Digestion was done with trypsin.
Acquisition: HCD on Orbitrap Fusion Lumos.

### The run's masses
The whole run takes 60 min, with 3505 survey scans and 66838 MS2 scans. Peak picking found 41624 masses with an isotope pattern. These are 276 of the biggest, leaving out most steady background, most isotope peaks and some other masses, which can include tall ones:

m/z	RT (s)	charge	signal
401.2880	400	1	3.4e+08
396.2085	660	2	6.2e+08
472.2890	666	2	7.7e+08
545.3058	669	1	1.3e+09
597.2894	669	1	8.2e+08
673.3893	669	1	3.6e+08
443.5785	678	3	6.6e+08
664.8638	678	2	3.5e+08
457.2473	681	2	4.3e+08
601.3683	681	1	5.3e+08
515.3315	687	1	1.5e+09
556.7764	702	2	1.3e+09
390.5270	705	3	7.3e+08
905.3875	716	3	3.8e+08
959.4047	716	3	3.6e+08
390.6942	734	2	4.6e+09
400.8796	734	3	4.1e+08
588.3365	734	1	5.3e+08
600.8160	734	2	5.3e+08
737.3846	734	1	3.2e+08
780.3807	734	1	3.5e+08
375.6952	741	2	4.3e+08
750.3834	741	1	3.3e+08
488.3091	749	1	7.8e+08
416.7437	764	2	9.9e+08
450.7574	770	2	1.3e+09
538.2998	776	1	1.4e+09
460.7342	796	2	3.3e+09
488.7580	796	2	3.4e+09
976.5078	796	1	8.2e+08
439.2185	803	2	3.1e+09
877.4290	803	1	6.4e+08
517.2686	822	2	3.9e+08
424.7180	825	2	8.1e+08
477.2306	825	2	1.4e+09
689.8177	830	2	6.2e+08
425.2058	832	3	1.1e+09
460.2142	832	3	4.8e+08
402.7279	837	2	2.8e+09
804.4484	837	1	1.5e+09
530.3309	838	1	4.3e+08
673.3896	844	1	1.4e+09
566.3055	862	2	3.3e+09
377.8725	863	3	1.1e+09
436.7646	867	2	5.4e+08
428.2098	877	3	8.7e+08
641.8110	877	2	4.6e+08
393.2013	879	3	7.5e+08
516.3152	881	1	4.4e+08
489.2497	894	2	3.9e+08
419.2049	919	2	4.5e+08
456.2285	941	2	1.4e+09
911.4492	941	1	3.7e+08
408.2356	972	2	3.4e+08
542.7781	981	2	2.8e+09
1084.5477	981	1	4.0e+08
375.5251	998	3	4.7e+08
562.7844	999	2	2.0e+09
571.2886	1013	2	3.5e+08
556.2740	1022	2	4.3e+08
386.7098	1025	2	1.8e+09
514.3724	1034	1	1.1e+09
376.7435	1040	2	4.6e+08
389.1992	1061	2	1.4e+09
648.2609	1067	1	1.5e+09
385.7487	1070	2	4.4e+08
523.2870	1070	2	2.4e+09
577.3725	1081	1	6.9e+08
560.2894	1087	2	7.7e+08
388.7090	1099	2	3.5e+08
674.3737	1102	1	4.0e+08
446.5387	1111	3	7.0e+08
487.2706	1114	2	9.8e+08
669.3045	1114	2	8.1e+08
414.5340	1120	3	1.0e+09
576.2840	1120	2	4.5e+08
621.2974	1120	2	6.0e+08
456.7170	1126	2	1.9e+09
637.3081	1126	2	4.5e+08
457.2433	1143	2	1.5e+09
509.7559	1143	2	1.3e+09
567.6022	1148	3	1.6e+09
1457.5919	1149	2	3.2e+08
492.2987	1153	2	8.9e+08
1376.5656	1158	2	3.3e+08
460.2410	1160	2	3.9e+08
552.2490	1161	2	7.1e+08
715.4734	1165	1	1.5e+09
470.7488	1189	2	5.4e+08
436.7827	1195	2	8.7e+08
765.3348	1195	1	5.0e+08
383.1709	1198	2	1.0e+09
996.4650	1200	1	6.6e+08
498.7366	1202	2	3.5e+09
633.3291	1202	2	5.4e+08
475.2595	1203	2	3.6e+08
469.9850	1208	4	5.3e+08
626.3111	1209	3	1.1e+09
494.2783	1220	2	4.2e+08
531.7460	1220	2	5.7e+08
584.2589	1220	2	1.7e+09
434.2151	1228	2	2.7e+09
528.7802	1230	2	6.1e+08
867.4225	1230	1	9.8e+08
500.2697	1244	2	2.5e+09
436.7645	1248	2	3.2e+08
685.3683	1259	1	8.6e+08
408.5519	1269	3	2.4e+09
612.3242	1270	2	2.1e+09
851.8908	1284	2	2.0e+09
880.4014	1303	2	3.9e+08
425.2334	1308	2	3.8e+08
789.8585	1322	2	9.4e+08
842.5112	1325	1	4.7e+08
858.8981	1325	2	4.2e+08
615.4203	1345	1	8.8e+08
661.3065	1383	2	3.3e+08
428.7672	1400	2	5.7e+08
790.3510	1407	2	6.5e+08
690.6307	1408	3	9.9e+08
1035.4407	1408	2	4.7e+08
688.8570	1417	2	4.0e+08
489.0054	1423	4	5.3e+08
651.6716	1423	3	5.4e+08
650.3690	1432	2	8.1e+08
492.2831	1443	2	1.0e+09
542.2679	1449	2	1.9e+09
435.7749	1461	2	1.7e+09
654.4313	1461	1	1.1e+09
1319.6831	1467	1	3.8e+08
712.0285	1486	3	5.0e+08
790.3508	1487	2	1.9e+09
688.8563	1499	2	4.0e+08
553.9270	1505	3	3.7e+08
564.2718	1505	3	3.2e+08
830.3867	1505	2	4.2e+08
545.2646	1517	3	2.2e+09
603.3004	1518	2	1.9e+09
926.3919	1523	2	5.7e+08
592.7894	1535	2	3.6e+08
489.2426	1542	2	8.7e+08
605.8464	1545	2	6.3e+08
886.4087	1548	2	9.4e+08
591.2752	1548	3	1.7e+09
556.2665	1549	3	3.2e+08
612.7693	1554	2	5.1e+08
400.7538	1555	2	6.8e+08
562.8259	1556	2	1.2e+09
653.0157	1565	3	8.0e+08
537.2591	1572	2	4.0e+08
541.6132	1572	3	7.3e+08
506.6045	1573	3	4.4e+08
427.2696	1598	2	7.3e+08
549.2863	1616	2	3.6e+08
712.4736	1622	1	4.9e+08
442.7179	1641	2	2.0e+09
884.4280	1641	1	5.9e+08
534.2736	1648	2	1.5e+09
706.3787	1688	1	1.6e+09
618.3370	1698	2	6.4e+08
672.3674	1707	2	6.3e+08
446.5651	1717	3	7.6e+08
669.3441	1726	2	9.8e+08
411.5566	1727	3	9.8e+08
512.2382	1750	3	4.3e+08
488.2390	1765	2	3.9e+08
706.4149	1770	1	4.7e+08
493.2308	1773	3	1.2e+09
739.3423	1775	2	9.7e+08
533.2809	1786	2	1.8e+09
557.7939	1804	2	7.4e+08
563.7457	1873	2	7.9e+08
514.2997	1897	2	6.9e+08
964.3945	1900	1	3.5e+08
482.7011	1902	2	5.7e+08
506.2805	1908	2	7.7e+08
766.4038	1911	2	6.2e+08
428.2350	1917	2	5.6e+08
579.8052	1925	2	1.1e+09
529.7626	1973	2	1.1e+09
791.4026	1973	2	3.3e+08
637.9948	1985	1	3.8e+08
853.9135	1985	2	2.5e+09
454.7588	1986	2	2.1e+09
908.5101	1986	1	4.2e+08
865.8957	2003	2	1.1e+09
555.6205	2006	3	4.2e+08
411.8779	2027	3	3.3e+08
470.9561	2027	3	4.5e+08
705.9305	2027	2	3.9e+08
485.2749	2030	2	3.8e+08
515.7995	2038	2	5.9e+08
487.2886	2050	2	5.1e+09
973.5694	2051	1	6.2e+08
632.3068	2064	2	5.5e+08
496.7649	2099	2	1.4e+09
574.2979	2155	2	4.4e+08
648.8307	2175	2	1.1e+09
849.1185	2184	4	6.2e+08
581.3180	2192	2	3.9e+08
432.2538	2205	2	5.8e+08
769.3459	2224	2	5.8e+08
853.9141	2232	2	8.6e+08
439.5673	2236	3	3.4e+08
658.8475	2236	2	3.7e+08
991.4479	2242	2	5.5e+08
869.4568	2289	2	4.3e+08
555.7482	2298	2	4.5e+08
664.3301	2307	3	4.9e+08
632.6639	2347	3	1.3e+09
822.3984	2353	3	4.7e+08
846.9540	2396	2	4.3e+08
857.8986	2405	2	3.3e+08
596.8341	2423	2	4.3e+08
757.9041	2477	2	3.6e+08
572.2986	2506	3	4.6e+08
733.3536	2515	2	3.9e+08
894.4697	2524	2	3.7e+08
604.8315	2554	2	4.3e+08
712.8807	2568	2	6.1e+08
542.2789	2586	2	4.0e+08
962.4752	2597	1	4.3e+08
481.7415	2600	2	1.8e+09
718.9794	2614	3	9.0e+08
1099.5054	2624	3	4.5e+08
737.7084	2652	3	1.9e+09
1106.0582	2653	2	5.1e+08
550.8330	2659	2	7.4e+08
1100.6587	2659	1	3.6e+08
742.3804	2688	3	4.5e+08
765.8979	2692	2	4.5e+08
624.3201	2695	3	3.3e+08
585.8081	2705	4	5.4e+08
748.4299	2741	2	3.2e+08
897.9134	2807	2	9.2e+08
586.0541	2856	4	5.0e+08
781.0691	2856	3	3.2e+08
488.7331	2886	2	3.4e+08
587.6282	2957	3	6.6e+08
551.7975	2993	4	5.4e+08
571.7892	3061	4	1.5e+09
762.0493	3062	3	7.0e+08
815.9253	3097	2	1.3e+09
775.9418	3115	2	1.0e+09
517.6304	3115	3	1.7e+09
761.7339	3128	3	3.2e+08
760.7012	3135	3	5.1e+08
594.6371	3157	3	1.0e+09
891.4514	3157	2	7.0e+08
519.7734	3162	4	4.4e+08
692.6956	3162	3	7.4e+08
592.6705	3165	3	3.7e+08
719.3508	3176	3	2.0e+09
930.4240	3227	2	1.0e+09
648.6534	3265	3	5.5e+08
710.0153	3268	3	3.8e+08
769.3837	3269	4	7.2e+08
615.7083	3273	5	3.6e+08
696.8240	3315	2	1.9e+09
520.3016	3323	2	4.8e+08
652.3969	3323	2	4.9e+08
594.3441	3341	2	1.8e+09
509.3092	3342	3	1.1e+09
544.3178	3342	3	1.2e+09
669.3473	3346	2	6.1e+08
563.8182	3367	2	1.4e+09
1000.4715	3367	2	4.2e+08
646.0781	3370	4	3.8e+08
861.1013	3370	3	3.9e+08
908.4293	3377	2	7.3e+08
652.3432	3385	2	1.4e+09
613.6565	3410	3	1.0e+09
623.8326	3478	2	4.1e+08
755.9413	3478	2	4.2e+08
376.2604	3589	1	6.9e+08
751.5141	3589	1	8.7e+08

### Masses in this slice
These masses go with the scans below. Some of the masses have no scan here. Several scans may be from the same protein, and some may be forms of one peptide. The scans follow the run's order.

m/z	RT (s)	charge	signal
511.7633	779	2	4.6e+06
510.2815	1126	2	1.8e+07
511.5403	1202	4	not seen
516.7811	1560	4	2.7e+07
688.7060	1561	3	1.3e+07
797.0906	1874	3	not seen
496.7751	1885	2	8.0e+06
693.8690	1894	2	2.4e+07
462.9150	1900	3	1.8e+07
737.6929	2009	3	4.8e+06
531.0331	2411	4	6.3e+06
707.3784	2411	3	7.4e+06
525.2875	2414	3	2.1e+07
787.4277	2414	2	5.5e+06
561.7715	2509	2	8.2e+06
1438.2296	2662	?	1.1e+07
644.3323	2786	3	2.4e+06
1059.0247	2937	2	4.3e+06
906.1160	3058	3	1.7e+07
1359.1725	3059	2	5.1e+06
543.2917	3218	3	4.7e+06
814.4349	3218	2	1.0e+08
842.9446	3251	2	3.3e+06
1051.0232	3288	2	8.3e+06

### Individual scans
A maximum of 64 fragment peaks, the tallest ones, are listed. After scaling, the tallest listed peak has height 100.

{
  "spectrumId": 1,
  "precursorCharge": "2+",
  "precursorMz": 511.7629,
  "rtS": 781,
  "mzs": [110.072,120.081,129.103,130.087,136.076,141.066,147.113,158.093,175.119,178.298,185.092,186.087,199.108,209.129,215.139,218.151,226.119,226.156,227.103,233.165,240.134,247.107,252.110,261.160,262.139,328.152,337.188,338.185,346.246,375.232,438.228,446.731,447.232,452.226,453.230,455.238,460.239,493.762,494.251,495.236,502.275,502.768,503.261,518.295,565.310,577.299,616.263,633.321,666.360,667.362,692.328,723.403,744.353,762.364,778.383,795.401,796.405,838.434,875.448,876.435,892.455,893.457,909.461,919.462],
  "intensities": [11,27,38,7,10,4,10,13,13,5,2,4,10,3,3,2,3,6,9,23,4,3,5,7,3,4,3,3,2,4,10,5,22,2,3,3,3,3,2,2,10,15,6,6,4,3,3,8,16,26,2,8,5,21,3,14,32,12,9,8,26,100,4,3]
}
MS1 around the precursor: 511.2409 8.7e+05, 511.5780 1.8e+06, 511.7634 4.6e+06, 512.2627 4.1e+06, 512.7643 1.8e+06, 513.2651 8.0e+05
Ion assignments:
m/z 120.081: immonium F
m/z 129.103: y1-18
m/z 130.087: y1-17
m/z 147.113: y1
m/z 218.151: y2
m/z 233.165: a2
m/z 261.160: b2
m/z 346.246: y3
m/z 438.228: y8^2
m/z 518.295: y5
m/z 633.321: y6
m/z 744.353: y7-18
m/z 762.364: y7
m/z 875.448: y8
ID: FLEDGDKAK (confidence 95%)
Looks chimeric with: KPETINYR/2 at m/z 510.78, with y1 175.119, b2 226.156, y2 338.185, y3 452.226, y4 565.310, y5 666.360, y6 795.401, y7 892.455

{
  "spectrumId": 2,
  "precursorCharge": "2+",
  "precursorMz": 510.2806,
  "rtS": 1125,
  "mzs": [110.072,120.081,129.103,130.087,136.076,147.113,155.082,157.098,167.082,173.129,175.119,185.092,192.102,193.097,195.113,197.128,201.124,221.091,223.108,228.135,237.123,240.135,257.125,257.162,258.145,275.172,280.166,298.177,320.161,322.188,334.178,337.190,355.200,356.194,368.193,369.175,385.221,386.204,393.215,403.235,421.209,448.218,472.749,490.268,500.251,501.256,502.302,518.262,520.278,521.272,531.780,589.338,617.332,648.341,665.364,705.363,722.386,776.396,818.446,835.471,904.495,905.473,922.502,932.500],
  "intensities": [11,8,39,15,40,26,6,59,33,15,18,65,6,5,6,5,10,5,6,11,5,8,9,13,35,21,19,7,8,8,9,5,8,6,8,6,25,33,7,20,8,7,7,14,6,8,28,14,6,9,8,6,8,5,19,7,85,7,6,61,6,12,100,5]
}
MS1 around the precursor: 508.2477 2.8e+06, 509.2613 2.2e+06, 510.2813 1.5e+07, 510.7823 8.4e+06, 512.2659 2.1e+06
Ion assignments:
m/z 129.103: y1-18
m/z 130.087: y1-17
m/z 136.076: immonium Y
m/z 147.113: y1
m/z 157.098: a2
m/z 167.082: b2-18
m/z 173.129: SL-28 internal
m/z 185.092: b2
m/z 193.097: GY-28 internal
m/z 201.124: SL internal
m/z 221.091: GY internal
m/z 228.135: VQ internal
m/z 257.125: QQ internal
m/z 257.162: y2-18
m/z 258.145: y2-17
m/z 275.172: y2
m/z 280.166: b3-18
m/z 298.177: b3
m/z 320.161: GYV internal
m/z 334.178: LGY internal
m/z 337.190: b4-18
m/z 355.200: b4
m/z 356.194: VQQ internal
m/z 385.221: y3-18
m/z 386.204: y3-17
m/z 403.235: y3
m/z 421.209: SLGY internal
m/z 448.218: GYVQ internal
m/z 490.268: a5
m/z 500.251: b5-18
m/z 502.302: y4
m/z 518.262: b5
m/z 589.338: a6
m/z 617.332: b6
m/z 648.341: y5-17
m/z 665.364: y5
m/z 705.363: y6-17
m/z 722.386: y6
m/z 818.446: y7-17
m/z 835.471: y7
m/z 904.495: y8-18
m/z 905.473: y8-17
m/z 922.502: y8
ID: PSLGYVQQK (confidence 99%)

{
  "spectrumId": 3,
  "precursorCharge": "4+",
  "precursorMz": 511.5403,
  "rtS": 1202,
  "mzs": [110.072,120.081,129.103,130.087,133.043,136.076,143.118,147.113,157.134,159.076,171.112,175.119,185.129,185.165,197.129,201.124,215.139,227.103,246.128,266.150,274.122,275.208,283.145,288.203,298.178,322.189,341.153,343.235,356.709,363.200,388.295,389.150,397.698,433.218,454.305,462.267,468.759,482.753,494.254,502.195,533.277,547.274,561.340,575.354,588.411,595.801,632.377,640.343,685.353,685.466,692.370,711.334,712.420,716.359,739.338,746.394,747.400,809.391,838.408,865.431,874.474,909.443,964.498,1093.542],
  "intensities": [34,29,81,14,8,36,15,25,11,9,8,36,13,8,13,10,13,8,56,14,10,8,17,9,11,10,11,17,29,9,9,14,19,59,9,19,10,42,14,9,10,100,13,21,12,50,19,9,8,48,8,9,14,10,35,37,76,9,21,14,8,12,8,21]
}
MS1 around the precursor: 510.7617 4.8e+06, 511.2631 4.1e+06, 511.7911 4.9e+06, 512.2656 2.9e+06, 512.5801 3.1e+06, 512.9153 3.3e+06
Ion assignments:
m/z 110.072: immonium H
m/z 129.103: y1-18
m/z 130.087: y1-17
m/z 147.113: y1
m/z 159.076: b2
m/z 266.150: PPA internal
m/z 275.208: y2
m/z 298.178: PTV internal
m/z 343.235: y6^2
m/z 388.295: y3
m/z 397.698: b7^2
m/z 433.218: b8^2
m/z 482.753: b9^2
m/z 547.274: b10^2
m/z 588.411: y5
m/z 595.801: b11^2
m/z 685.466: y6
m/z 865.431: b8
m/z 964.498: b9
m/z 1093.542: b10
ID: TGNRHDLAVEPPAPTVLKK (confidence 99%)
Looks chimeric with: C(+57.02)LDAVVSTR/2 at m/z 510.76, with y1 175.119, b2 274.122, y3 363.200, b3 389.150, y4 462.267, y5 561.340, y6 632.377, y7 747.400

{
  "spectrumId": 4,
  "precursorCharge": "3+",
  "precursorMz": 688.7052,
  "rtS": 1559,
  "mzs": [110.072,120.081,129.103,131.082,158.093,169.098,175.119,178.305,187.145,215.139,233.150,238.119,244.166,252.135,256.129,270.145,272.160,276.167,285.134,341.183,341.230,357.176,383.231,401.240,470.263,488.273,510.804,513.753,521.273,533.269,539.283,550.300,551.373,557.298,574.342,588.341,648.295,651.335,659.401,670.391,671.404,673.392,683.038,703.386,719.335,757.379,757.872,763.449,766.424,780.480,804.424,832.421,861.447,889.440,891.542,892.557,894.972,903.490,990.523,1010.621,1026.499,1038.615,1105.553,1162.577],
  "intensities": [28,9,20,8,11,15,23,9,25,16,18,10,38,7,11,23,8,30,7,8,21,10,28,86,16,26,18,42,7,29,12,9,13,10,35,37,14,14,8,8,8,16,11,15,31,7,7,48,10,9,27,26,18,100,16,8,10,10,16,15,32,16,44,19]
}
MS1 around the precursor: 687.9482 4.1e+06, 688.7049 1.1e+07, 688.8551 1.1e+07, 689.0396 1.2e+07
Ion assignments:
m/z 110.072: immonium H
m/z 120.081: immonium F
m/z 158.093: y1-17
m/z 175.119: y1
m/z 276.167: y2
m/z 285.134: FH internal
m/z 341.183: PDK internal
m/z 341.230: b3
m/z 357.176: GLAD internal
m/z 510.804: b9-18^2
m/z 513.753: y9^2
m/z 533.269: y4
m/z 551.373: b5
m/z 588.341: b10^2
m/z 648.295: y5
m/z 651.335: y11^2
m/z 673.392: b12^2
m/z 719.335: y6
m/z 757.379: y13^2
m/z 763.449: b7
m/z 766.424: b14^2
m/z 832.421: y7
m/z 889.440: y8
m/z 891.542: b8
m/z 894.972: b16^2
m/z 1010.621: a9
m/z 1026.499: y9
m/z 1038.615: b9
ID: ALRPLPDKFHGLADQETR (confidence 99%)

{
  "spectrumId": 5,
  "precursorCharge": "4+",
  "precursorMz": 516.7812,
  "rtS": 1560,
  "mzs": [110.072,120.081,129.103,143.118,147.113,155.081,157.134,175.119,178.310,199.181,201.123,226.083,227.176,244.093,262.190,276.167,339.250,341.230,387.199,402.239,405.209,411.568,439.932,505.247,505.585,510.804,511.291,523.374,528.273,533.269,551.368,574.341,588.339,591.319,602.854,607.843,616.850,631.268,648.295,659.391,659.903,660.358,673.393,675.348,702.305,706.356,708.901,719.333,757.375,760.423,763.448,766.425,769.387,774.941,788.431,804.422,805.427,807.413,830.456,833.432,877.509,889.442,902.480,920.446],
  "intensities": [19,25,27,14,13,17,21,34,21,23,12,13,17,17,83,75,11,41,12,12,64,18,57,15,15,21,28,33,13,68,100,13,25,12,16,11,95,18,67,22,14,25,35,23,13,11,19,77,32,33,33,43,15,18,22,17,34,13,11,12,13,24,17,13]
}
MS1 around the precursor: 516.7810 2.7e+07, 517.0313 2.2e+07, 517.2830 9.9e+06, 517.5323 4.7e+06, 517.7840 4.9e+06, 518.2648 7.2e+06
Same neutral mass as scan 4, in a different charge state and at about the same time. The peaks in common include scan 4's b14^2, y1, y2, y4, y5, y6, y8 and y13^2.
Ion assignments:
m/z 110.072: immonium H
m/z 120.081: immonium F
m/z 157.134: a2
m/z 175.119: y1
m/z 244.093: DQ internal
m/z 276.167: y2
m/z 341.230: b3
m/z 387.199: y3-18
m/z 405.209: y3
m/z 411.568: b11^3
m/z 505.247: y13^3
m/z 505.585: y13^3+i
m/z 510.804: b9-18^2
m/z 523.374: a5
m/z 533.269: y4
m/z 551.368: b5
m/z 588.339: b10^2
m/z 607.843: b11-18^2
m/z 616.850: b11^2
m/z 631.268: y5-17
m/z 648.295: y5
m/z 673.393: b12^2
m/z 702.305: y6-17
m/z 719.333: y6
m/z 757.375: y13^2
m/z 763.448: b7
m/z 766.425: b14^2
m/z 830.456: b15^2
m/z 889.442: y8
ID: ALRPLPDKFHGLADQETR (confidence 99%)

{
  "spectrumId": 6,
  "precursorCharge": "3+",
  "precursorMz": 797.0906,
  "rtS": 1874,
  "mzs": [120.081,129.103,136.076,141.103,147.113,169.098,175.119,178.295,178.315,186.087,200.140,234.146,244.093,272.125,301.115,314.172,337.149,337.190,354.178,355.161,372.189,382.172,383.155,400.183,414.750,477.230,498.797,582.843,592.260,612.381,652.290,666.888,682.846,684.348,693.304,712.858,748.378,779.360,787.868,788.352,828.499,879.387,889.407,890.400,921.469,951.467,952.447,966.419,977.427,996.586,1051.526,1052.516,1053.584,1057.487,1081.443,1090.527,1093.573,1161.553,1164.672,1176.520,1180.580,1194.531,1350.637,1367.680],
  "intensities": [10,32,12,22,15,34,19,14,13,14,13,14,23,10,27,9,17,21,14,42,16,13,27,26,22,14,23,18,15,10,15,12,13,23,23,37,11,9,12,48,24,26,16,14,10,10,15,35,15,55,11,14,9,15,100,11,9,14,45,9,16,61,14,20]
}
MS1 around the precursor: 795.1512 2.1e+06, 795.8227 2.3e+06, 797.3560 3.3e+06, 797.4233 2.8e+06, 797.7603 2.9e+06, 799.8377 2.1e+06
Ion assignments:
m/z 120.081: immonium F
m/z 175.119: y1
m/z 414.750: y7^2
m/z 498.797: y9^2
m/z 582.843: y11^2
m/z 666.888: y13^2
m/z 828.499: y7
m/z 889.407: b8
m/z 996.586: y9
m/z 1057.487: b10
m/z 1164.672: y11
ID: FGQDD(+57.02)VVAPAPAPAPAPVVETKR (confidence 15%); else FGQD(+57.02)DVVAPAPAPAPAPVVETKR (confidence 15%); else another sequence or form (confidence 70%)

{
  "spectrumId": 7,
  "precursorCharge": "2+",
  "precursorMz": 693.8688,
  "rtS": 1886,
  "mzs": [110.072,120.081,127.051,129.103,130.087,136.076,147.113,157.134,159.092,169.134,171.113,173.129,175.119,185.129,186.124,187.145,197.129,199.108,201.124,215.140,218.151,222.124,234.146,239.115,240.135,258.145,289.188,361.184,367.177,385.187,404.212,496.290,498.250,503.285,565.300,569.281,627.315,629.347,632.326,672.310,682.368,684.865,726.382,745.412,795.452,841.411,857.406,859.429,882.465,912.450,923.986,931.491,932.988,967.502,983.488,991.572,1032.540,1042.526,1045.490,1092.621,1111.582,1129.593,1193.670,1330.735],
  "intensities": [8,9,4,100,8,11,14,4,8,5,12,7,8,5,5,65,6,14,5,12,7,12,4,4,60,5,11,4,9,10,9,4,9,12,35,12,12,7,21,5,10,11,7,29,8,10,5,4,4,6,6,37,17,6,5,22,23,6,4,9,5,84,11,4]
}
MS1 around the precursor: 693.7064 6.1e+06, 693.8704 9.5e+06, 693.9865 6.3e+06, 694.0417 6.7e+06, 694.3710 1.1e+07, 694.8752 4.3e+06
Ion assignments:
m/z 129.103: y1-18
m/z 130.087: y1-17
m/z 147.113: y1
m/z 159.092: immonium W
m/z 171.113: PT-28 internal
m/z 199.108: PT internal
m/z 201.124: y2-17
m/z 218.151: y2
m/z 240.135: b2-18
m/z 258.145: b2
m/z 289.188: y3
m/z 367.177: PTW-18 internal
m/z 385.187: PTW internal
m/z 404.212: y4
m/z 503.285: y5
m/z 565.300: y10^2
m/z 627.315: PTWLE internal
m/z 629.347: y11^2
m/z 632.326: y6
m/z 684.865: parent-18^2
m/z 726.382: PTWLEV internal
m/z 745.412: y7
m/z 931.491: y8
m/z 1032.540: y9
m/z 1111.582: y10-18
m/z 1129.593: y10
ID: EKPTWLEVDAAK (confidence 99%)
Looks chimeric with: TITGFQTHTTPVLLAHGER/3 at m/z 693.71, with y1 175.119, b2 215.140, y3 361.184, y5 569.281, y6 682.368, y7 795.452, y9 991.572, y10 1092.621, y11 1193.670, y12 1330.735

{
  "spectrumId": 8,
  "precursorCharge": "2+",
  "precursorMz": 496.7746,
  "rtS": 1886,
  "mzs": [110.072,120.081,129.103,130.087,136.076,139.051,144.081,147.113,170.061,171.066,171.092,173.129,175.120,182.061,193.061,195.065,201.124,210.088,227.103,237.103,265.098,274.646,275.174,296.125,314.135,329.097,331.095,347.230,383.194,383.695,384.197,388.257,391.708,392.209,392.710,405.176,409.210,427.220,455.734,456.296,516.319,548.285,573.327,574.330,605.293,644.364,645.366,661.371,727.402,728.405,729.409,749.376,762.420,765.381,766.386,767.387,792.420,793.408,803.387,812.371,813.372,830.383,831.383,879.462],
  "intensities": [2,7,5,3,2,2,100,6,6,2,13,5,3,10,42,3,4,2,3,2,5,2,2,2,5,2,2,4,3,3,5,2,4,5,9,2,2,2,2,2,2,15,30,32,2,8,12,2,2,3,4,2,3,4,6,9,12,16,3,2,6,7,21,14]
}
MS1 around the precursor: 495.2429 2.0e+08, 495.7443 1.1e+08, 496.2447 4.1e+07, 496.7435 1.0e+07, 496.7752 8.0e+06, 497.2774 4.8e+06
Ion assignments:
m/z 120.081: immonium F
m/z 129.103: y1-18
m/z 130.087: y1-17
m/z 147.113: y1
m/z 173.129: a2
m/z 201.124: b2
m/z 275.174: y2
m/z 388.257: y3
m/z 516.319: y4
m/z 605.293: b5
m/z 645.366: y5
m/z 792.420: y6
m/z 879.462: y7
ID: ISFEQLQK (confidence 90%)

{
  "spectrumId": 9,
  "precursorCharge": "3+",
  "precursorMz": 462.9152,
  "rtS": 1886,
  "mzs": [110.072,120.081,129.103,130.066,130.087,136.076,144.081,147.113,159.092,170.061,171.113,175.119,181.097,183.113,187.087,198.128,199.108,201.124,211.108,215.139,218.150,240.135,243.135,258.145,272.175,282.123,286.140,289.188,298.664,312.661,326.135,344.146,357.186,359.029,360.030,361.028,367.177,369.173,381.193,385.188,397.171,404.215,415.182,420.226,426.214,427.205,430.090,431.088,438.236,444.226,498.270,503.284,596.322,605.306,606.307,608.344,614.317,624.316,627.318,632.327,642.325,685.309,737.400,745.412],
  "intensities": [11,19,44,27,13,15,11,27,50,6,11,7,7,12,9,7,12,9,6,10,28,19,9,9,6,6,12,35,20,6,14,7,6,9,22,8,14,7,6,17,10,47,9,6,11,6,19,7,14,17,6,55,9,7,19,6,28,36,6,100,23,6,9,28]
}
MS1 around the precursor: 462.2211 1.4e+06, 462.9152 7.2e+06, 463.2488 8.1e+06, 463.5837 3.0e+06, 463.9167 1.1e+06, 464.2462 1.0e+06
The same neutral mass as scan 7, in a different charge state and at about the same time. The peaks in common include that scan's b2, y1, y2, y3, y4, y5, y6 and y7.
Ion assignments:
m/z 129.103: y1-18
m/z 130.087: y1-17
m/z 147.113: y1
m/z 159.092: immonium W
m/z 171.113: PT-28 internal
m/z 181.097: PT-18 internal
m/z 199.108: PT internal
m/z 201.124: y2-17
m/z 215.139: LE-28 internal
m/z 218.150: y2
m/z 240.135: b2-18
m/z 243.135: LE internal
m/z 258.145: b2
m/z 286.140: VDA internal
m/z 289.188: y3
m/z 312.661: b5-18^2
m/z 326.135: EVD-18 internal
m/z 344.146: EVD internal
m/z 367.177: PTW-18 internal
m/z 385.188: PTW internal
m/z 404.215: y4
m/z 415.182: EVDA internal
m/z 438.236: b4-18
m/z 498.270: PTWL internal
m/z 503.284: y5
m/z 614.317: y6-18
m/z 624.316: b5-18
m/z 627.318: PTWLE internal
m/z 632.327: y6
m/z 642.325: b5
m/z 737.400: b6-18
m/z 745.412: y7
ID: EKPTWLEVDAAK (confidence 99%)

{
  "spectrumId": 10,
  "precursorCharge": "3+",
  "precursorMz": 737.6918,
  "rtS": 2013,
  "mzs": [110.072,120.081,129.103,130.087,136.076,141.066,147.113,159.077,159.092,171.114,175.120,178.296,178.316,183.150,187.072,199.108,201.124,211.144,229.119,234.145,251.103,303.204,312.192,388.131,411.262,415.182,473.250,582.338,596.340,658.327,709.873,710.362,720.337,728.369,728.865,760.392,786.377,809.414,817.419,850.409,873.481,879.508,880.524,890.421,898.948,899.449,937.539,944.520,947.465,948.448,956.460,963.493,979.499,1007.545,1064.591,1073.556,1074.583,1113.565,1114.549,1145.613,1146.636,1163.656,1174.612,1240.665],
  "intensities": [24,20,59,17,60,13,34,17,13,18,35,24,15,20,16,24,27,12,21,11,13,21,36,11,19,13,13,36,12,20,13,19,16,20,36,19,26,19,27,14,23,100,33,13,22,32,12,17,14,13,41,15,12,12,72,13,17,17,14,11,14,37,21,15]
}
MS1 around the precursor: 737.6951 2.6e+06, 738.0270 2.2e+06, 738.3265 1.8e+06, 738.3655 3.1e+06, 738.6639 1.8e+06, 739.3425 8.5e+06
Ion assignments:
m/z 110.072: immonium H
m/z 129.103: y1-18
m/z 130.087: y1-17
m/z 136.076: immonium Y
m/z 147.113: y1
m/z 159.077: a2
m/z 187.072: b2
m/z 303.204: y3
m/z 415.182: b4
m/z 709.873: y13^2
m/z 760.392: y14^2
m/z 817.419: y15^2
m/z 898.948: y16^2
m/z 899.449: y16^2+i
m/z 937.539: y9
m/z 947.465: y17-18^2
m/z 956.460: y17^2
m/z 1074.583: y10
ID: ADIDYNTSE(+57.02)AHTTYGVIGVK (confidence 50%); else ADIDYNTSEAH(+57.02)TTYGVIGVK (confidence 20%); else another sequence or form (confidence 30%)

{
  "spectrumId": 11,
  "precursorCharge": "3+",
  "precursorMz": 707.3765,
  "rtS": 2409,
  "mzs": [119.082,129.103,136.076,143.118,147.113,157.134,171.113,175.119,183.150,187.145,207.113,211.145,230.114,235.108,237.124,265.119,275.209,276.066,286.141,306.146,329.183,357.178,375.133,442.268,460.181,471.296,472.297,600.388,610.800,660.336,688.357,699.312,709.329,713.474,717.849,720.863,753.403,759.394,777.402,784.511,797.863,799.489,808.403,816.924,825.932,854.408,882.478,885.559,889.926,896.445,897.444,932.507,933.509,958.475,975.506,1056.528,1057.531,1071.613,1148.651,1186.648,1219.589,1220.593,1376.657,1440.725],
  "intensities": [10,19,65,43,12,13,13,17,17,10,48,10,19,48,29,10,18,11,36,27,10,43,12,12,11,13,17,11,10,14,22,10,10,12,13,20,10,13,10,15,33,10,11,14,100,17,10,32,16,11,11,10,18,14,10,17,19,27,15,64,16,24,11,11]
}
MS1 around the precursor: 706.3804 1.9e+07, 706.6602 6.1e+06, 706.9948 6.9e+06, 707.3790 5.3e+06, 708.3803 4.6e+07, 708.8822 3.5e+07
Ion assignments:
m/z 129.103: y1-18
m/z 136.076: immonium Y
m/z 143.118: a2
m/z 147.113: y1
m/z 171.113: b2
m/z 275.209: y2
m/z 286.141: b3
m/z 329.183: a4
m/z 357.178: b4
m/z 660.336: PLTGQY internal
m/z 720.863: y12^2
m/z 777.402: y13^2
m/z 816.924: y14-18^2
m/z 825.932: y14^2
m/z 882.478: y15^2
m/z 975.506: y17^2
m/z 1440.725: y12
ID: GIDALPLTGQYTHYSLDKK (confidence 99%)

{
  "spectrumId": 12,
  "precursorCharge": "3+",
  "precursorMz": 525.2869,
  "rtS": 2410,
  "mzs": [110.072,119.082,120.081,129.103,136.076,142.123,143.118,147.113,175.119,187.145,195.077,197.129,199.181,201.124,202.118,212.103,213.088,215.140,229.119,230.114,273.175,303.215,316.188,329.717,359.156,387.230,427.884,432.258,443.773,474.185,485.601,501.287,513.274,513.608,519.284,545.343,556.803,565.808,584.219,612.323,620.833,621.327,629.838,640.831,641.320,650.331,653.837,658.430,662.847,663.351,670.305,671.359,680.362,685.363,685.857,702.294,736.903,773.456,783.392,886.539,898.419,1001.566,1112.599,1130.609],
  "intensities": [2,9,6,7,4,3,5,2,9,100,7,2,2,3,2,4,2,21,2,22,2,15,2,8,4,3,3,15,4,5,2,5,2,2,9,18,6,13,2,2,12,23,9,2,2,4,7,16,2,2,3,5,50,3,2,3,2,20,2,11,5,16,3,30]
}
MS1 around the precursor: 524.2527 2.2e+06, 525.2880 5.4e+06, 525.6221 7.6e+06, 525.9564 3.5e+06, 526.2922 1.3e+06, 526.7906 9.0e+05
Ion assignments:
m/z 175.119: y1
m/z 187.145: a2
m/z 197.129: b2-18
m/z 201.124: DL-28 internal
m/z 202.118: TQ-28 internal
m/z 212.103: TQ-18 internal
m/z 215.140: b2
m/z 229.119: DL internal
m/z 230.114: TQ internal
m/z 273.175: y4^2
m/z 303.215: y2
m/z 316.188: b3
m/z 329.717: y5^2
m/z 359.156: TQE internal
m/z 387.230: y6^2
m/z 432.258: y3
m/z 443.773: y7^2
m/z 474.185: TQED internal
m/z 501.287: y8^2
m/z 519.284: parent-18^3
m/z 545.343: y4
m/z 556.803: y9-18^2
m/z 565.808: y9^2
m/z 620.833: y10-18^2
m/z 621.327: y10-17^2
m/z 629.838: y10^2
m/z 658.430: y5
m/z 670.305: b6-18
m/z 671.359: y11-18^2
m/z 680.362: y11^2
m/z 736.903: y12^2
m/z 773.456: y6
m/z 783.392: b7-18
m/z 886.539: y7
m/z 898.419: b8-18
m/z 1001.566: y8
m/z 1112.599: y9-18
m/z 1130.609: y9
ID: TLTQEDLDLLEKR (confidence 99%)

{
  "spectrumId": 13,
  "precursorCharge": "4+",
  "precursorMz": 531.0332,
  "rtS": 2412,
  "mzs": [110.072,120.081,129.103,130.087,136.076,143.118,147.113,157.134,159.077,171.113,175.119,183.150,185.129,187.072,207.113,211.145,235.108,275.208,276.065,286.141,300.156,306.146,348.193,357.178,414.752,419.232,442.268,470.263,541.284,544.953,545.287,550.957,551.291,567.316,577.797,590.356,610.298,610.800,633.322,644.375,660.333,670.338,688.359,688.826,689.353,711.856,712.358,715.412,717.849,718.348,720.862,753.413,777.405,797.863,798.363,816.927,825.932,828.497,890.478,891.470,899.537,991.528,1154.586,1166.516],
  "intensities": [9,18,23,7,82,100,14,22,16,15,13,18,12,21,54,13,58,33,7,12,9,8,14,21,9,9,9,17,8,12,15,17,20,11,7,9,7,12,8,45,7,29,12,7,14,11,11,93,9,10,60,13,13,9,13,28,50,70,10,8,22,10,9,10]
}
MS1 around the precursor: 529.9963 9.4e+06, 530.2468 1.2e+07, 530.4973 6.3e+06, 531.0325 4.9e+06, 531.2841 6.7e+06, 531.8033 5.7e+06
Ion assignments:
m/z 110.072: immonium H
m/z 129.103: y1-18
m/z 130.087: y1-17
m/z 136.076: immonium Y
m/z 143.118: a2
m/z 147.113: y1
m/z 157.134: AL-28 internal
m/z 159.077: TG internal
m/z 171.113: b2
m/z 183.150: LP-28 internal
m/z 185.129: AL internal
m/z 187.072: DA internal
m/z 211.145: LP internal
m/z 275.208: y2
m/z 286.141: b3
m/z 300.156: IDA internal
m/z 357.178: b4
m/z 442.268: a5
m/z 470.263: b5
m/z 550.957: y14^3
m/z 551.291: y14^3+i
m/z 567.316: b6
m/z 577.797: y9^2
m/z 590.356: y5
m/z 660.333: PLTGQY internal
m/z 670.338: y11^2
m/z 711.856: y12-18^2
m/z 712.358: y12-18^2+i
m/z 720.862: y12^2
m/z 753.413: y6
m/z 777.405: y13^2
m/z 816.927: y14-18^2
m/z 825.932: y14^2
m/z 890.478: y7
m/z 991.528: y8
m/z 1154.586: y9
ID: GIDALPLTGQYTHYSLDKK via the M+1 peak (confidence 99%)

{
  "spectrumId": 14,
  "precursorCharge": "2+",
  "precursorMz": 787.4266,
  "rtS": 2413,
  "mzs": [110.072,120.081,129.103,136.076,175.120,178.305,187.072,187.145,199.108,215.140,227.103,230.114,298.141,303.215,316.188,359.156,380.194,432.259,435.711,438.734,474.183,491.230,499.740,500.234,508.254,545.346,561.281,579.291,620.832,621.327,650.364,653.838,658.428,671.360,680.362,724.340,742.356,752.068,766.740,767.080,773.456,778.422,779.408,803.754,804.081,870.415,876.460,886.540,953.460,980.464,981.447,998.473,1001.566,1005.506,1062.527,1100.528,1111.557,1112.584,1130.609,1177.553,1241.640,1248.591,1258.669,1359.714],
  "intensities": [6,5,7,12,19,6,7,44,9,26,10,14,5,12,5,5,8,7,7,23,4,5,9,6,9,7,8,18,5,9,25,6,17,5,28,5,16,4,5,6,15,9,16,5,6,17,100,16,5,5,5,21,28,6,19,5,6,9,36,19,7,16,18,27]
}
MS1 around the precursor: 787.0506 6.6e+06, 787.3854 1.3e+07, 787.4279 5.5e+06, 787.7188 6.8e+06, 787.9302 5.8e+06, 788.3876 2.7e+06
The same neutral mass as scan 12, in a different charge state and at about the same time. The peaks in common include that scan's y3, y4, y5, y6, y7, y8, y9 and y11^2.
Ion assignments:
m/z 175.120: y1
m/z 187.145: a2
m/z 215.140: b2
m/z 230.114: TQ internal
m/z 303.215: y2
m/z 316.188: b3
m/z 359.156: TQE internal
m/z 432.259: y3
m/z 474.183: TQED internal
m/z 545.346: y4
m/z 620.832: y10-18^2
m/z 621.327: y10-17^2
m/z 658.428: y5
m/z 671.360: y11-18^2
m/z 680.362: y11^2
m/z 773.456: y6
m/z 778.422: parent-18^2
m/z 886.540: y7
m/z 1001.566: y8
m/z 1130.609: y9
m/z 1241.640: y10-17
m/z 1258.669: y10
m/z 1359.714: y11
ID: TLTQEDLDLLEKR (confidence 99%)

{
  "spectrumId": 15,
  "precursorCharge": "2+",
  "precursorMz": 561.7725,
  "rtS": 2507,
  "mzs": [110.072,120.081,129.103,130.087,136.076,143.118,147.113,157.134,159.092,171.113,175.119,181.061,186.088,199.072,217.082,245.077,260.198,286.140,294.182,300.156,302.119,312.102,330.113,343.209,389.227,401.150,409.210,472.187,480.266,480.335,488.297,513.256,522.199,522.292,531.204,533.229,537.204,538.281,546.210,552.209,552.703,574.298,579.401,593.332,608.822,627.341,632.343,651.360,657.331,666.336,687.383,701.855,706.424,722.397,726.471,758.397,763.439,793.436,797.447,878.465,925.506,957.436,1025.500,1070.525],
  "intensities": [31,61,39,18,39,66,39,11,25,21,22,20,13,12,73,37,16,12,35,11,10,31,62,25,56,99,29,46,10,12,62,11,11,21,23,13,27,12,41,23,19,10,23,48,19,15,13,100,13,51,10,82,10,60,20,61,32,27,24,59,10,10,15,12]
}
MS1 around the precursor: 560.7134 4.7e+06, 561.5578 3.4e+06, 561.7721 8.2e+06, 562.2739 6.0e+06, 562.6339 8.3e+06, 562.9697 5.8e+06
Ion assignments: none made
ID: unknown

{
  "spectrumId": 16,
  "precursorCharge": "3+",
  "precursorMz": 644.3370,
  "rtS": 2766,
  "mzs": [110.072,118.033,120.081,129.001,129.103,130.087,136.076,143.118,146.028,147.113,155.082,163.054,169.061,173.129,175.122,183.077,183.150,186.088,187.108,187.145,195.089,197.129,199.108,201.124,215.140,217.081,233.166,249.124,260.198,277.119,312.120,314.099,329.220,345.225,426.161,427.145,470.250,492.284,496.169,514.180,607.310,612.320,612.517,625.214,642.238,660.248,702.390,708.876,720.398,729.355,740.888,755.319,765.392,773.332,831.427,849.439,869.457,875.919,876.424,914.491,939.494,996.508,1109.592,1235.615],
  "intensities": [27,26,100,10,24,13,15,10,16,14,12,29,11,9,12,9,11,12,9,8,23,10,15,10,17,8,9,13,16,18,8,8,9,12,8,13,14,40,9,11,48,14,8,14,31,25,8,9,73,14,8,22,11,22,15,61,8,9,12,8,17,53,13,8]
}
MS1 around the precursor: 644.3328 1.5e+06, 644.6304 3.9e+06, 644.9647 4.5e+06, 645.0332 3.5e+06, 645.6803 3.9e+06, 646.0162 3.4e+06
Ion assignments:
m/z 110.072: immonium H
m/z 120.081: immonium F
m/z 136.076: immonium Y
m/z 175.122: y1
m/z 195.089: b2
m/z 702.390: y6-18
m/z 720.398: y6
m/z 914.491: y8
m/z 1235.615: y11
ID: GHFGLALASYGHFTSPIR (confidence 90%)

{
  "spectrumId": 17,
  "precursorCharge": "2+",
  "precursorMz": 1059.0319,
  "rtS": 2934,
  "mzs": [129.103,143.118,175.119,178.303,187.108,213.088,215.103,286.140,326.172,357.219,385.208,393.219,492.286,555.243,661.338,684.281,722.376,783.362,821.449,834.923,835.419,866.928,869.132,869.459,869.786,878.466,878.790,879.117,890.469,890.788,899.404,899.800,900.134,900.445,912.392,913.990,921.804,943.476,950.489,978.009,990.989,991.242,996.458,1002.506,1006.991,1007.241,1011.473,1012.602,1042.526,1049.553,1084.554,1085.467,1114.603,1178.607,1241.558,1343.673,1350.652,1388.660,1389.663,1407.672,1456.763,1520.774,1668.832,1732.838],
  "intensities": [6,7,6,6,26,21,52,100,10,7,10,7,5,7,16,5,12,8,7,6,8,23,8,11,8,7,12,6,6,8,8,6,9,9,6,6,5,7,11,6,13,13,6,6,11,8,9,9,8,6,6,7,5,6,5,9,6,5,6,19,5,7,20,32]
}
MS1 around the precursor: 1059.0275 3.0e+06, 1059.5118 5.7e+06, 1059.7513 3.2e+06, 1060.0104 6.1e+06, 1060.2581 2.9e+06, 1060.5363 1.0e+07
Ion assignments:
m/z 129.103: y1-18
m/z 187.108: a2
m/z 213.088: PD internal
m/z 215.103: b2
m/z 286.140: b3
m/z 326.172: PDI internal
m/z 385.208: b4
m/z 393.219: y3
m/z 492.286: y4
m/z 555.243: PDIGGD internal
m/z 722.376: y6
m/z 821.449: y7
m/z 834.923: y16-64^2
m/z 835.419: y16-64^2+i
m/z 866.928: y16^2
m/z 950.489: y8
m/z 1049.553: y9
m/z 1114.603: y10-64
m/z 1178.607: y10
m/z 1343.673: y13-64
m/z 1350.652: y12
m/z 1389.663: y13-18
m/z 1407.672: y13
m/z 1456.763: y14-64
m/z 1520.774: y14
m/z 1668.832: y16-64
m/z 1732.838: y16
ID: DVAVPDIGGDEVEVTEVM(+15.99)VK (confidence 90%)

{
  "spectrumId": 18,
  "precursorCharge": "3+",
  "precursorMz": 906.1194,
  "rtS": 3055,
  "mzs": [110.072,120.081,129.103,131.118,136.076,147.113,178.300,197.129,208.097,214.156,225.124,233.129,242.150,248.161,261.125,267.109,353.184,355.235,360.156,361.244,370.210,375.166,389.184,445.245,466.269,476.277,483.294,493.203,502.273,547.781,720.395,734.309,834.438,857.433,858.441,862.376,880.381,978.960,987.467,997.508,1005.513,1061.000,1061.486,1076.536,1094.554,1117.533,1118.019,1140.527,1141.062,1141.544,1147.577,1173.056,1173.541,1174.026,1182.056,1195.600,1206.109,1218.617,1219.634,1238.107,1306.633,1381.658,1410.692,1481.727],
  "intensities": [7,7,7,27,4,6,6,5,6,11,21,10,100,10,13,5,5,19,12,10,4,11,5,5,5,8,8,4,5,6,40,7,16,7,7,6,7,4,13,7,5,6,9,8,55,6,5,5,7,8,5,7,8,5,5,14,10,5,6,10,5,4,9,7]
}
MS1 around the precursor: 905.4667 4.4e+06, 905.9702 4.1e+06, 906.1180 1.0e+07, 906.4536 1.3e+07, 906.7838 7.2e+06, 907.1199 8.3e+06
Ion assignments:
m/z 110.072: immonium H
m/z 120.081: immonium F
m/z 129.103: y1-18
m/z 136.076: immonium Y
m/z 147.113: y1
m/z 214.156: a2
m/z 225.124: b2-17
m/z 242.150: b2
m/z 248.161: y2
m/z 261.125: IM(+15.99) internal
m/z 267.109: EH internal
m/z 355.235: b3
m/z 360.156: PFD internal
m/z 361.244: y3
m/z 370.210: QIQ internal
m/z 375.166: PYN internal
m/z 389.184: QIM(+15.99) internal
m/z 466.269: b4-17
m/z 476.277: y4
m/z 483.294: b4
m/z 493.203: PEHE internal
m/z 502.273: IQIM(+15.99) internal
m/z 547.781: y9^2
m/z 720.395: y6
m/z 834.438: y7
m/z 978.960: y17-17^2
m/z 987.467: y17^2
m/z 997.508: y8
m/z 1076.536: y9-18
m/z 1094.554: y9
m/z 1117.533: y19^2
m/z 1195.600: y10
m/z 1238.107: y21^2
m/z 1410.692: y12
m/z 1481.727: y13
ID: LQIQIM(+15.99)PEHEASQTPYNPFDLTK (confidence 99%)

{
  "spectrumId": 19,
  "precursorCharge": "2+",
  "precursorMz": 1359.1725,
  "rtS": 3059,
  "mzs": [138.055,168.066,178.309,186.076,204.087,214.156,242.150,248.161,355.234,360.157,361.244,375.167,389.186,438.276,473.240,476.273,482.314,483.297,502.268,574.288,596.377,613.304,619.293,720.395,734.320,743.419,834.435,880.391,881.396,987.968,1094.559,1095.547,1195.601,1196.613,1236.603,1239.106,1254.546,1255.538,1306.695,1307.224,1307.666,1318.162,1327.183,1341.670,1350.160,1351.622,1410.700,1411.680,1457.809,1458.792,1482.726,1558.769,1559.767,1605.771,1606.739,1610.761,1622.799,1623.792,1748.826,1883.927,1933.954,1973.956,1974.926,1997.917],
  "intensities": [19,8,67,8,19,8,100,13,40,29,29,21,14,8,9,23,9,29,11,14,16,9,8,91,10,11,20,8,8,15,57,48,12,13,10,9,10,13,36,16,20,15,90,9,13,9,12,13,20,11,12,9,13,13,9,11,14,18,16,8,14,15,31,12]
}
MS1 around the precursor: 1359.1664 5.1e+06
Against scan 18, the neutral mass is about 0.99 Da heavier. The peaks in common include that scan's b4, y2, y3, y4, y6, y7, y9 and y10. Moved by the same mass, divided by the ion's charge: scan 18's y12 to 1411.680, y13 to 1482.726, y17^2 to 987.968.
Ion assignments:
m/z 214.156: a2
m/z 242.150: b2
m/z 248.161: y2
m/z 355.234: b3
m/z 360.157: PFD internal
m/z 361.244: y3
m/z 375.167: PYN internal
m/z 389.186: QIM(+15.99) internal
m/z 473.240: PFDL internal
m/z 476.273: y4
m/z 483.297: b4
m/z 502.268: IQIM(+15.99) internal
m/z 574.288: PFDLT internal
m/z 596.377: b5
m/z 619.293: PYNPF internal
m/z 720.395: y6
m/z 734.320: PYNPFD internal
m/z 743.419: b6
m/z 834.435: y7
m/z 987.968: y17^2
m/z 1094.559: y9
m/z 1195.601: y10
m/z 1196.613: y10+i
m/z 1350.160: parent-18^2
m/z 1411.680: y12
m/z 1482.726: y13
m/z 1559.767: b14-64
m/z 1605.771: b14-18
m/z 1606.739: b14-17
m/z 1623.792: b14
m/z 1748.826: y15
m/z 1974.926: y17
m/z 1997.917: b17
ID: LQIQIM(+15.99)PEHEASQ(+0.98)TPYNPFDLTK (confidence 90%)

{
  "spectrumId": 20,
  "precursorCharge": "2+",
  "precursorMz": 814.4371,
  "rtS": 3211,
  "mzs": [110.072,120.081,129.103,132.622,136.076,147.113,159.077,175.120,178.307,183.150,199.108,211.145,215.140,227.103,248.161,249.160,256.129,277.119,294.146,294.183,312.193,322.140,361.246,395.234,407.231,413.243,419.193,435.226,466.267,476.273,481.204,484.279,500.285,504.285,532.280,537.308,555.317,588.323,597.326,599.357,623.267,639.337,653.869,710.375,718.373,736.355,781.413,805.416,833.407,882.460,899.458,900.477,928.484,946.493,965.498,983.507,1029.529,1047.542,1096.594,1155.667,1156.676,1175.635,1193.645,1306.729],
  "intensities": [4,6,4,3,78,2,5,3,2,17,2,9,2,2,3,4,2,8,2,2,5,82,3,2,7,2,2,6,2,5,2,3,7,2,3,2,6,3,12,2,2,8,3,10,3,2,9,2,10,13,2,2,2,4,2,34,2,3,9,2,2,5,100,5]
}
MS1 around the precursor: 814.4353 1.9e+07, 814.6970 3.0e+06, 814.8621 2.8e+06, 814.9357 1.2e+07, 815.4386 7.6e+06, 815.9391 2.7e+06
Ion assignments:
m/z 129.103: y1-18
m/z 136.076: immonium Y
m/z 147.113: y1
m/z 159.077: b2
m/z 183.150: LP-28 internal
m/z 211.145: LP internal
m/z 215.140: IT internal
m/z 248.161: y2
m/z 294.146: a3
m/z 294.183: PIT-18 internal
m/z 312.193: PIT internal
m/z 322.140: b3
m/z 361.246: y3
m/z 407.231: a4
m/z 413.243: PITT internal
m/z 435.226: b4
m/z 476.273: y4
m/z 484.279: PITTA internal
m/z 504.285: a5
m/z 532.280: b5
m/z 555.317: PITTAA internal
m/z 588.323: y11-18^2
m/z 597.326: y11^2
m/z 639.337: y5
m/z 653.869: y12^2
m/z 710.375: y6
m/z 781.413: y7
m/z 882.460: y8
m/z 965.498: y9-18
m/z 983.507: y9
m/z 1096.594: y10
m/z 1175.635: y11-18
m/z 1193.645: y11
m/z 1306.729: y12
ID: TGYLPITTAAYDLTK (confidence 99%)

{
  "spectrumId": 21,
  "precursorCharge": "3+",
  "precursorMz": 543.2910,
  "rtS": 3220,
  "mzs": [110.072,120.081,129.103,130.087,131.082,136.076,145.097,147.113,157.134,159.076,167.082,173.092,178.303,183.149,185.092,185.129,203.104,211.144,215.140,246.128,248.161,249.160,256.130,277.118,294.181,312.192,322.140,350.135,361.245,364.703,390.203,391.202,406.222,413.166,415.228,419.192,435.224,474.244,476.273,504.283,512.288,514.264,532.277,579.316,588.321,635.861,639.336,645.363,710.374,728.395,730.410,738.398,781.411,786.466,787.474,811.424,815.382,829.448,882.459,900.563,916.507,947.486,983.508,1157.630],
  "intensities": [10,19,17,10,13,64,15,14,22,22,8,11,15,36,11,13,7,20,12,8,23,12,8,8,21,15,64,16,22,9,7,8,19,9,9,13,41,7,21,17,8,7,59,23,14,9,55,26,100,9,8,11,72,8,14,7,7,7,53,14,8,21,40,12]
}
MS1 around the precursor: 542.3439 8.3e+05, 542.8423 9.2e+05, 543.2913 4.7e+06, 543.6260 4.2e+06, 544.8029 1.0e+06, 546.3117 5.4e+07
The same neutral mass as scan 20, in a different charge state and at about the same time. Shared peaks include scan 20's y2, y3, y4, y5, y6, y7, y8 and y9.
Ion assignments:
m/z 129.103: y1-18
m/z 130.087: y1-17
m/z 131.082: a2
m/z 136.076: immonium Y
m/z 145.097: TA-28 internal
m/z 147.113: y1
m/z 159.076: b2
m/z 173.092: TA internal
m/z 183.149: LP-28 internal
m/z 185.092: TT-18 internal
m/z 203.104: TT internal
m/z 211.144: LP internal
m/z 215.140: IT internal
m/z 248.161: y2
m/z 294.181: PIT-18 internal
m/z 312.192: PIT internal
m/z 322.140: b3
m/z 350.135: AYD internal
m/z 361.245: y3
m/z 435.224: b4
m/z 476.273: y4
m/z 504.283: a5
m/z 514.264: b5-18
m/z 532.277: b5
m/z 588.321: y11-18^2
m/z 639.336: y5
m/z 645.363: b6
m/z 710.374: y6
m/z 728.395: b7-18
m/z 781.411: y7
m/z 829.448: b8-18
m/z 882.459: y8
m/z 983.508: y9
ID: TGYLPITTAAYDLTK (confidence 99%)

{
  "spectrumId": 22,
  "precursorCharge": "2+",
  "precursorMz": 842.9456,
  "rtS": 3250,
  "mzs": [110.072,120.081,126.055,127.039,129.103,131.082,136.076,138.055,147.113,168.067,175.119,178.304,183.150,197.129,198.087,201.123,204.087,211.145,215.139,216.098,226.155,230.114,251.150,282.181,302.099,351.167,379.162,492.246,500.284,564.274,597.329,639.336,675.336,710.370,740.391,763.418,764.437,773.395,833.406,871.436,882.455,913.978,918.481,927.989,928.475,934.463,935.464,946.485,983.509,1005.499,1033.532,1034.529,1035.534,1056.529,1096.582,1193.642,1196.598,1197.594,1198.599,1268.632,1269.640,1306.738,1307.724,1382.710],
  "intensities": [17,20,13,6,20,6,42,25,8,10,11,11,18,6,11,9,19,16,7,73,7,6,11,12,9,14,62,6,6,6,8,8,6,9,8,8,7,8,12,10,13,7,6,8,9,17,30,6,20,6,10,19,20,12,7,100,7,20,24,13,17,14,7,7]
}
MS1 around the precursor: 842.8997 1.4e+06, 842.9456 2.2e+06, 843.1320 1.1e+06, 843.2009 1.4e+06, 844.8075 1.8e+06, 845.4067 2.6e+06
Compared with scan 20, this peptide measures about 57.02 Da heavier. Shared peaks include scan 20's y5, y6, y8, y9, y10, y11, y11^2 and y12. Shifted by that mass: that scan's b2 to 216.098, b3 to 379.162, b4 to 492.246.
Ion assignments:
m/z 129.103: y1-18
m/z 131.082: a1
m/z 136.076: immonium Y
m/z 147.113: y1
m/z 183.150: LP-28 internal
m/z 197.129: IT-18 internal
m/z 198.087: b2-18
m/z 211.145: LP internal
m/z 215.139: IT internal
m/z 216.098: b2
m/z 351.167: a3
m/z 379.162: b3
m/z 492.246: b4
m/z 597.329: y11^2
m/z 639.336: y5
m/z 710.370: y6
m/z 882.455: y8
m/z 983.509: y9
m/z 1096.582: y10
m/z 1193.642: y11
m/z 1306.738: y12
ID: (+57.02)-TGYLPITTAAYDLTK (confidence 65%); else another sequence or form (confidence 35%)

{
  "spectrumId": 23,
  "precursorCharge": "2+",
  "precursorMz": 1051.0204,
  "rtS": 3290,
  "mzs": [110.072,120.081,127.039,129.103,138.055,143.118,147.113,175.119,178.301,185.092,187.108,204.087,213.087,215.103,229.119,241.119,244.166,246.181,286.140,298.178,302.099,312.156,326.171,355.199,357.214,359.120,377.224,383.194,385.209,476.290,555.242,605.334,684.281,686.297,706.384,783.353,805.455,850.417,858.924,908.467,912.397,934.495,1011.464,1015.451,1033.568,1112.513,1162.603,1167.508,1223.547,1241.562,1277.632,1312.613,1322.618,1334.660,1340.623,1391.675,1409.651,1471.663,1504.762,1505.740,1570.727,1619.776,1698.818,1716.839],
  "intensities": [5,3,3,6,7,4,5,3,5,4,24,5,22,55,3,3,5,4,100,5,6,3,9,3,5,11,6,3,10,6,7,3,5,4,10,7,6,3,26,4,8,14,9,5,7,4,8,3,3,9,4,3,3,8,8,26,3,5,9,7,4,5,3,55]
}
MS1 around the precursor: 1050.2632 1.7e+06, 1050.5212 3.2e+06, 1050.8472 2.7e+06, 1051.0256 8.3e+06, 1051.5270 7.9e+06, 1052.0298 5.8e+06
Against scan 17, this peptide measures about 16.02 Da lighter. The peaks in common include scan 17's b2, b3 and b4. Shifted by that mass, divided by the ion's charge: that scan's y10 to 1162.603, y13 to 1391.675, y14 to 1504.762, y16 to 1716.839, y16^2 to 858.924.
Ion assignments:
m/z 129.103: y1-18
m/z 147.113: y1
m/z 185.092: PD-28 internal
m/z 187.108: a2
m/z 213.087: PD internal
m/z 215.103: b2
m/z 229.119: DI internal
m/z 246.181: y2
m/z 286.140: b3
m/z 302.099: GDE internal
m/z 312.156: VPD internal
m/z 326.171: PDI internal
m/z 357.214: a4
m/z 359.120: GGDE internal
m/z 377.224: y3
m/z 383.194: AVPD internal
m/z 385.209: b4
m/z 476.290: y4
m/z 555.242: PDIGGD internal
m/z 605.334: y5
m/z 706.384: y6
m/z 805.455: y7
m/z 850.417: y16-17^2
m/z 858.924: y16^2
m/z 908.467: y17^2
m/z 934.495: y8
m/z 1033.568: y9
m/z 1162.603: y10
m/z 1277.632: y11
m/z 1334.660: y12
m/z 1391.675: y13
m/z 1504.762: y14
m/z 1619.776: y15
m/z 1698.818: y16-18
m/z 1716.839: y16
ID: DVAVPDIGGDEVEVTEVMVK (confidence 99%)

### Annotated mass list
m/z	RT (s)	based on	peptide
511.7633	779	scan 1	FLEDGDKAK
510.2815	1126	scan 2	PSLGYVQQK
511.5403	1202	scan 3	TGNRHDLAVEPPAPTVLKK
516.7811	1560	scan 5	ALRPLPDKFHGLADQETR
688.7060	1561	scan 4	ALRPLPDKFHGLADQETR
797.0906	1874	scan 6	FGQDD(+57.02)VVAPAPAPAPAPVVETKR (only a guess)
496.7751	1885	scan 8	ISFEQLQK
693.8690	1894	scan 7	EKPTWLEVDAAK
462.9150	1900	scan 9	EKPTWLEVDAAK
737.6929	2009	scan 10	ADIDYNTSE(+57.02)AHTTYGVIGVK (uncertain)
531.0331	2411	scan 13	GIDALPLTGQYTHYSLDKK via the M+1 peak
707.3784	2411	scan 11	GIDALPLTGQYTHYSLDKK
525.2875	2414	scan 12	TLTQEDLDLLEKR
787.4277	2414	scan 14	TLTQEDLDLLEKR
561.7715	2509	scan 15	not assigned
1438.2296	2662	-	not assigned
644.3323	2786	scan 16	GHFGLALASYGHFTSPIR
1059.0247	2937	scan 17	DVAVPDIGGDEVEVTEVM(+15.99)VK
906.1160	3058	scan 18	LQIQIM(+15.99)PEHEASQTPYNPFDLTK
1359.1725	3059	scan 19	LQIQIM(+15.99)PEHEASQ(+0.98)TPYNPFDLTK
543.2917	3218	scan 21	TGYLPITTAAYDLTK
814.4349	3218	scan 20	TGYLPITTAAYDLTK
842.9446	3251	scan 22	(+57.02)-TGYLPITTAAYDLTK (uncertain)
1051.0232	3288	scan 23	DVAVPDIGGDEVEVTEVMVK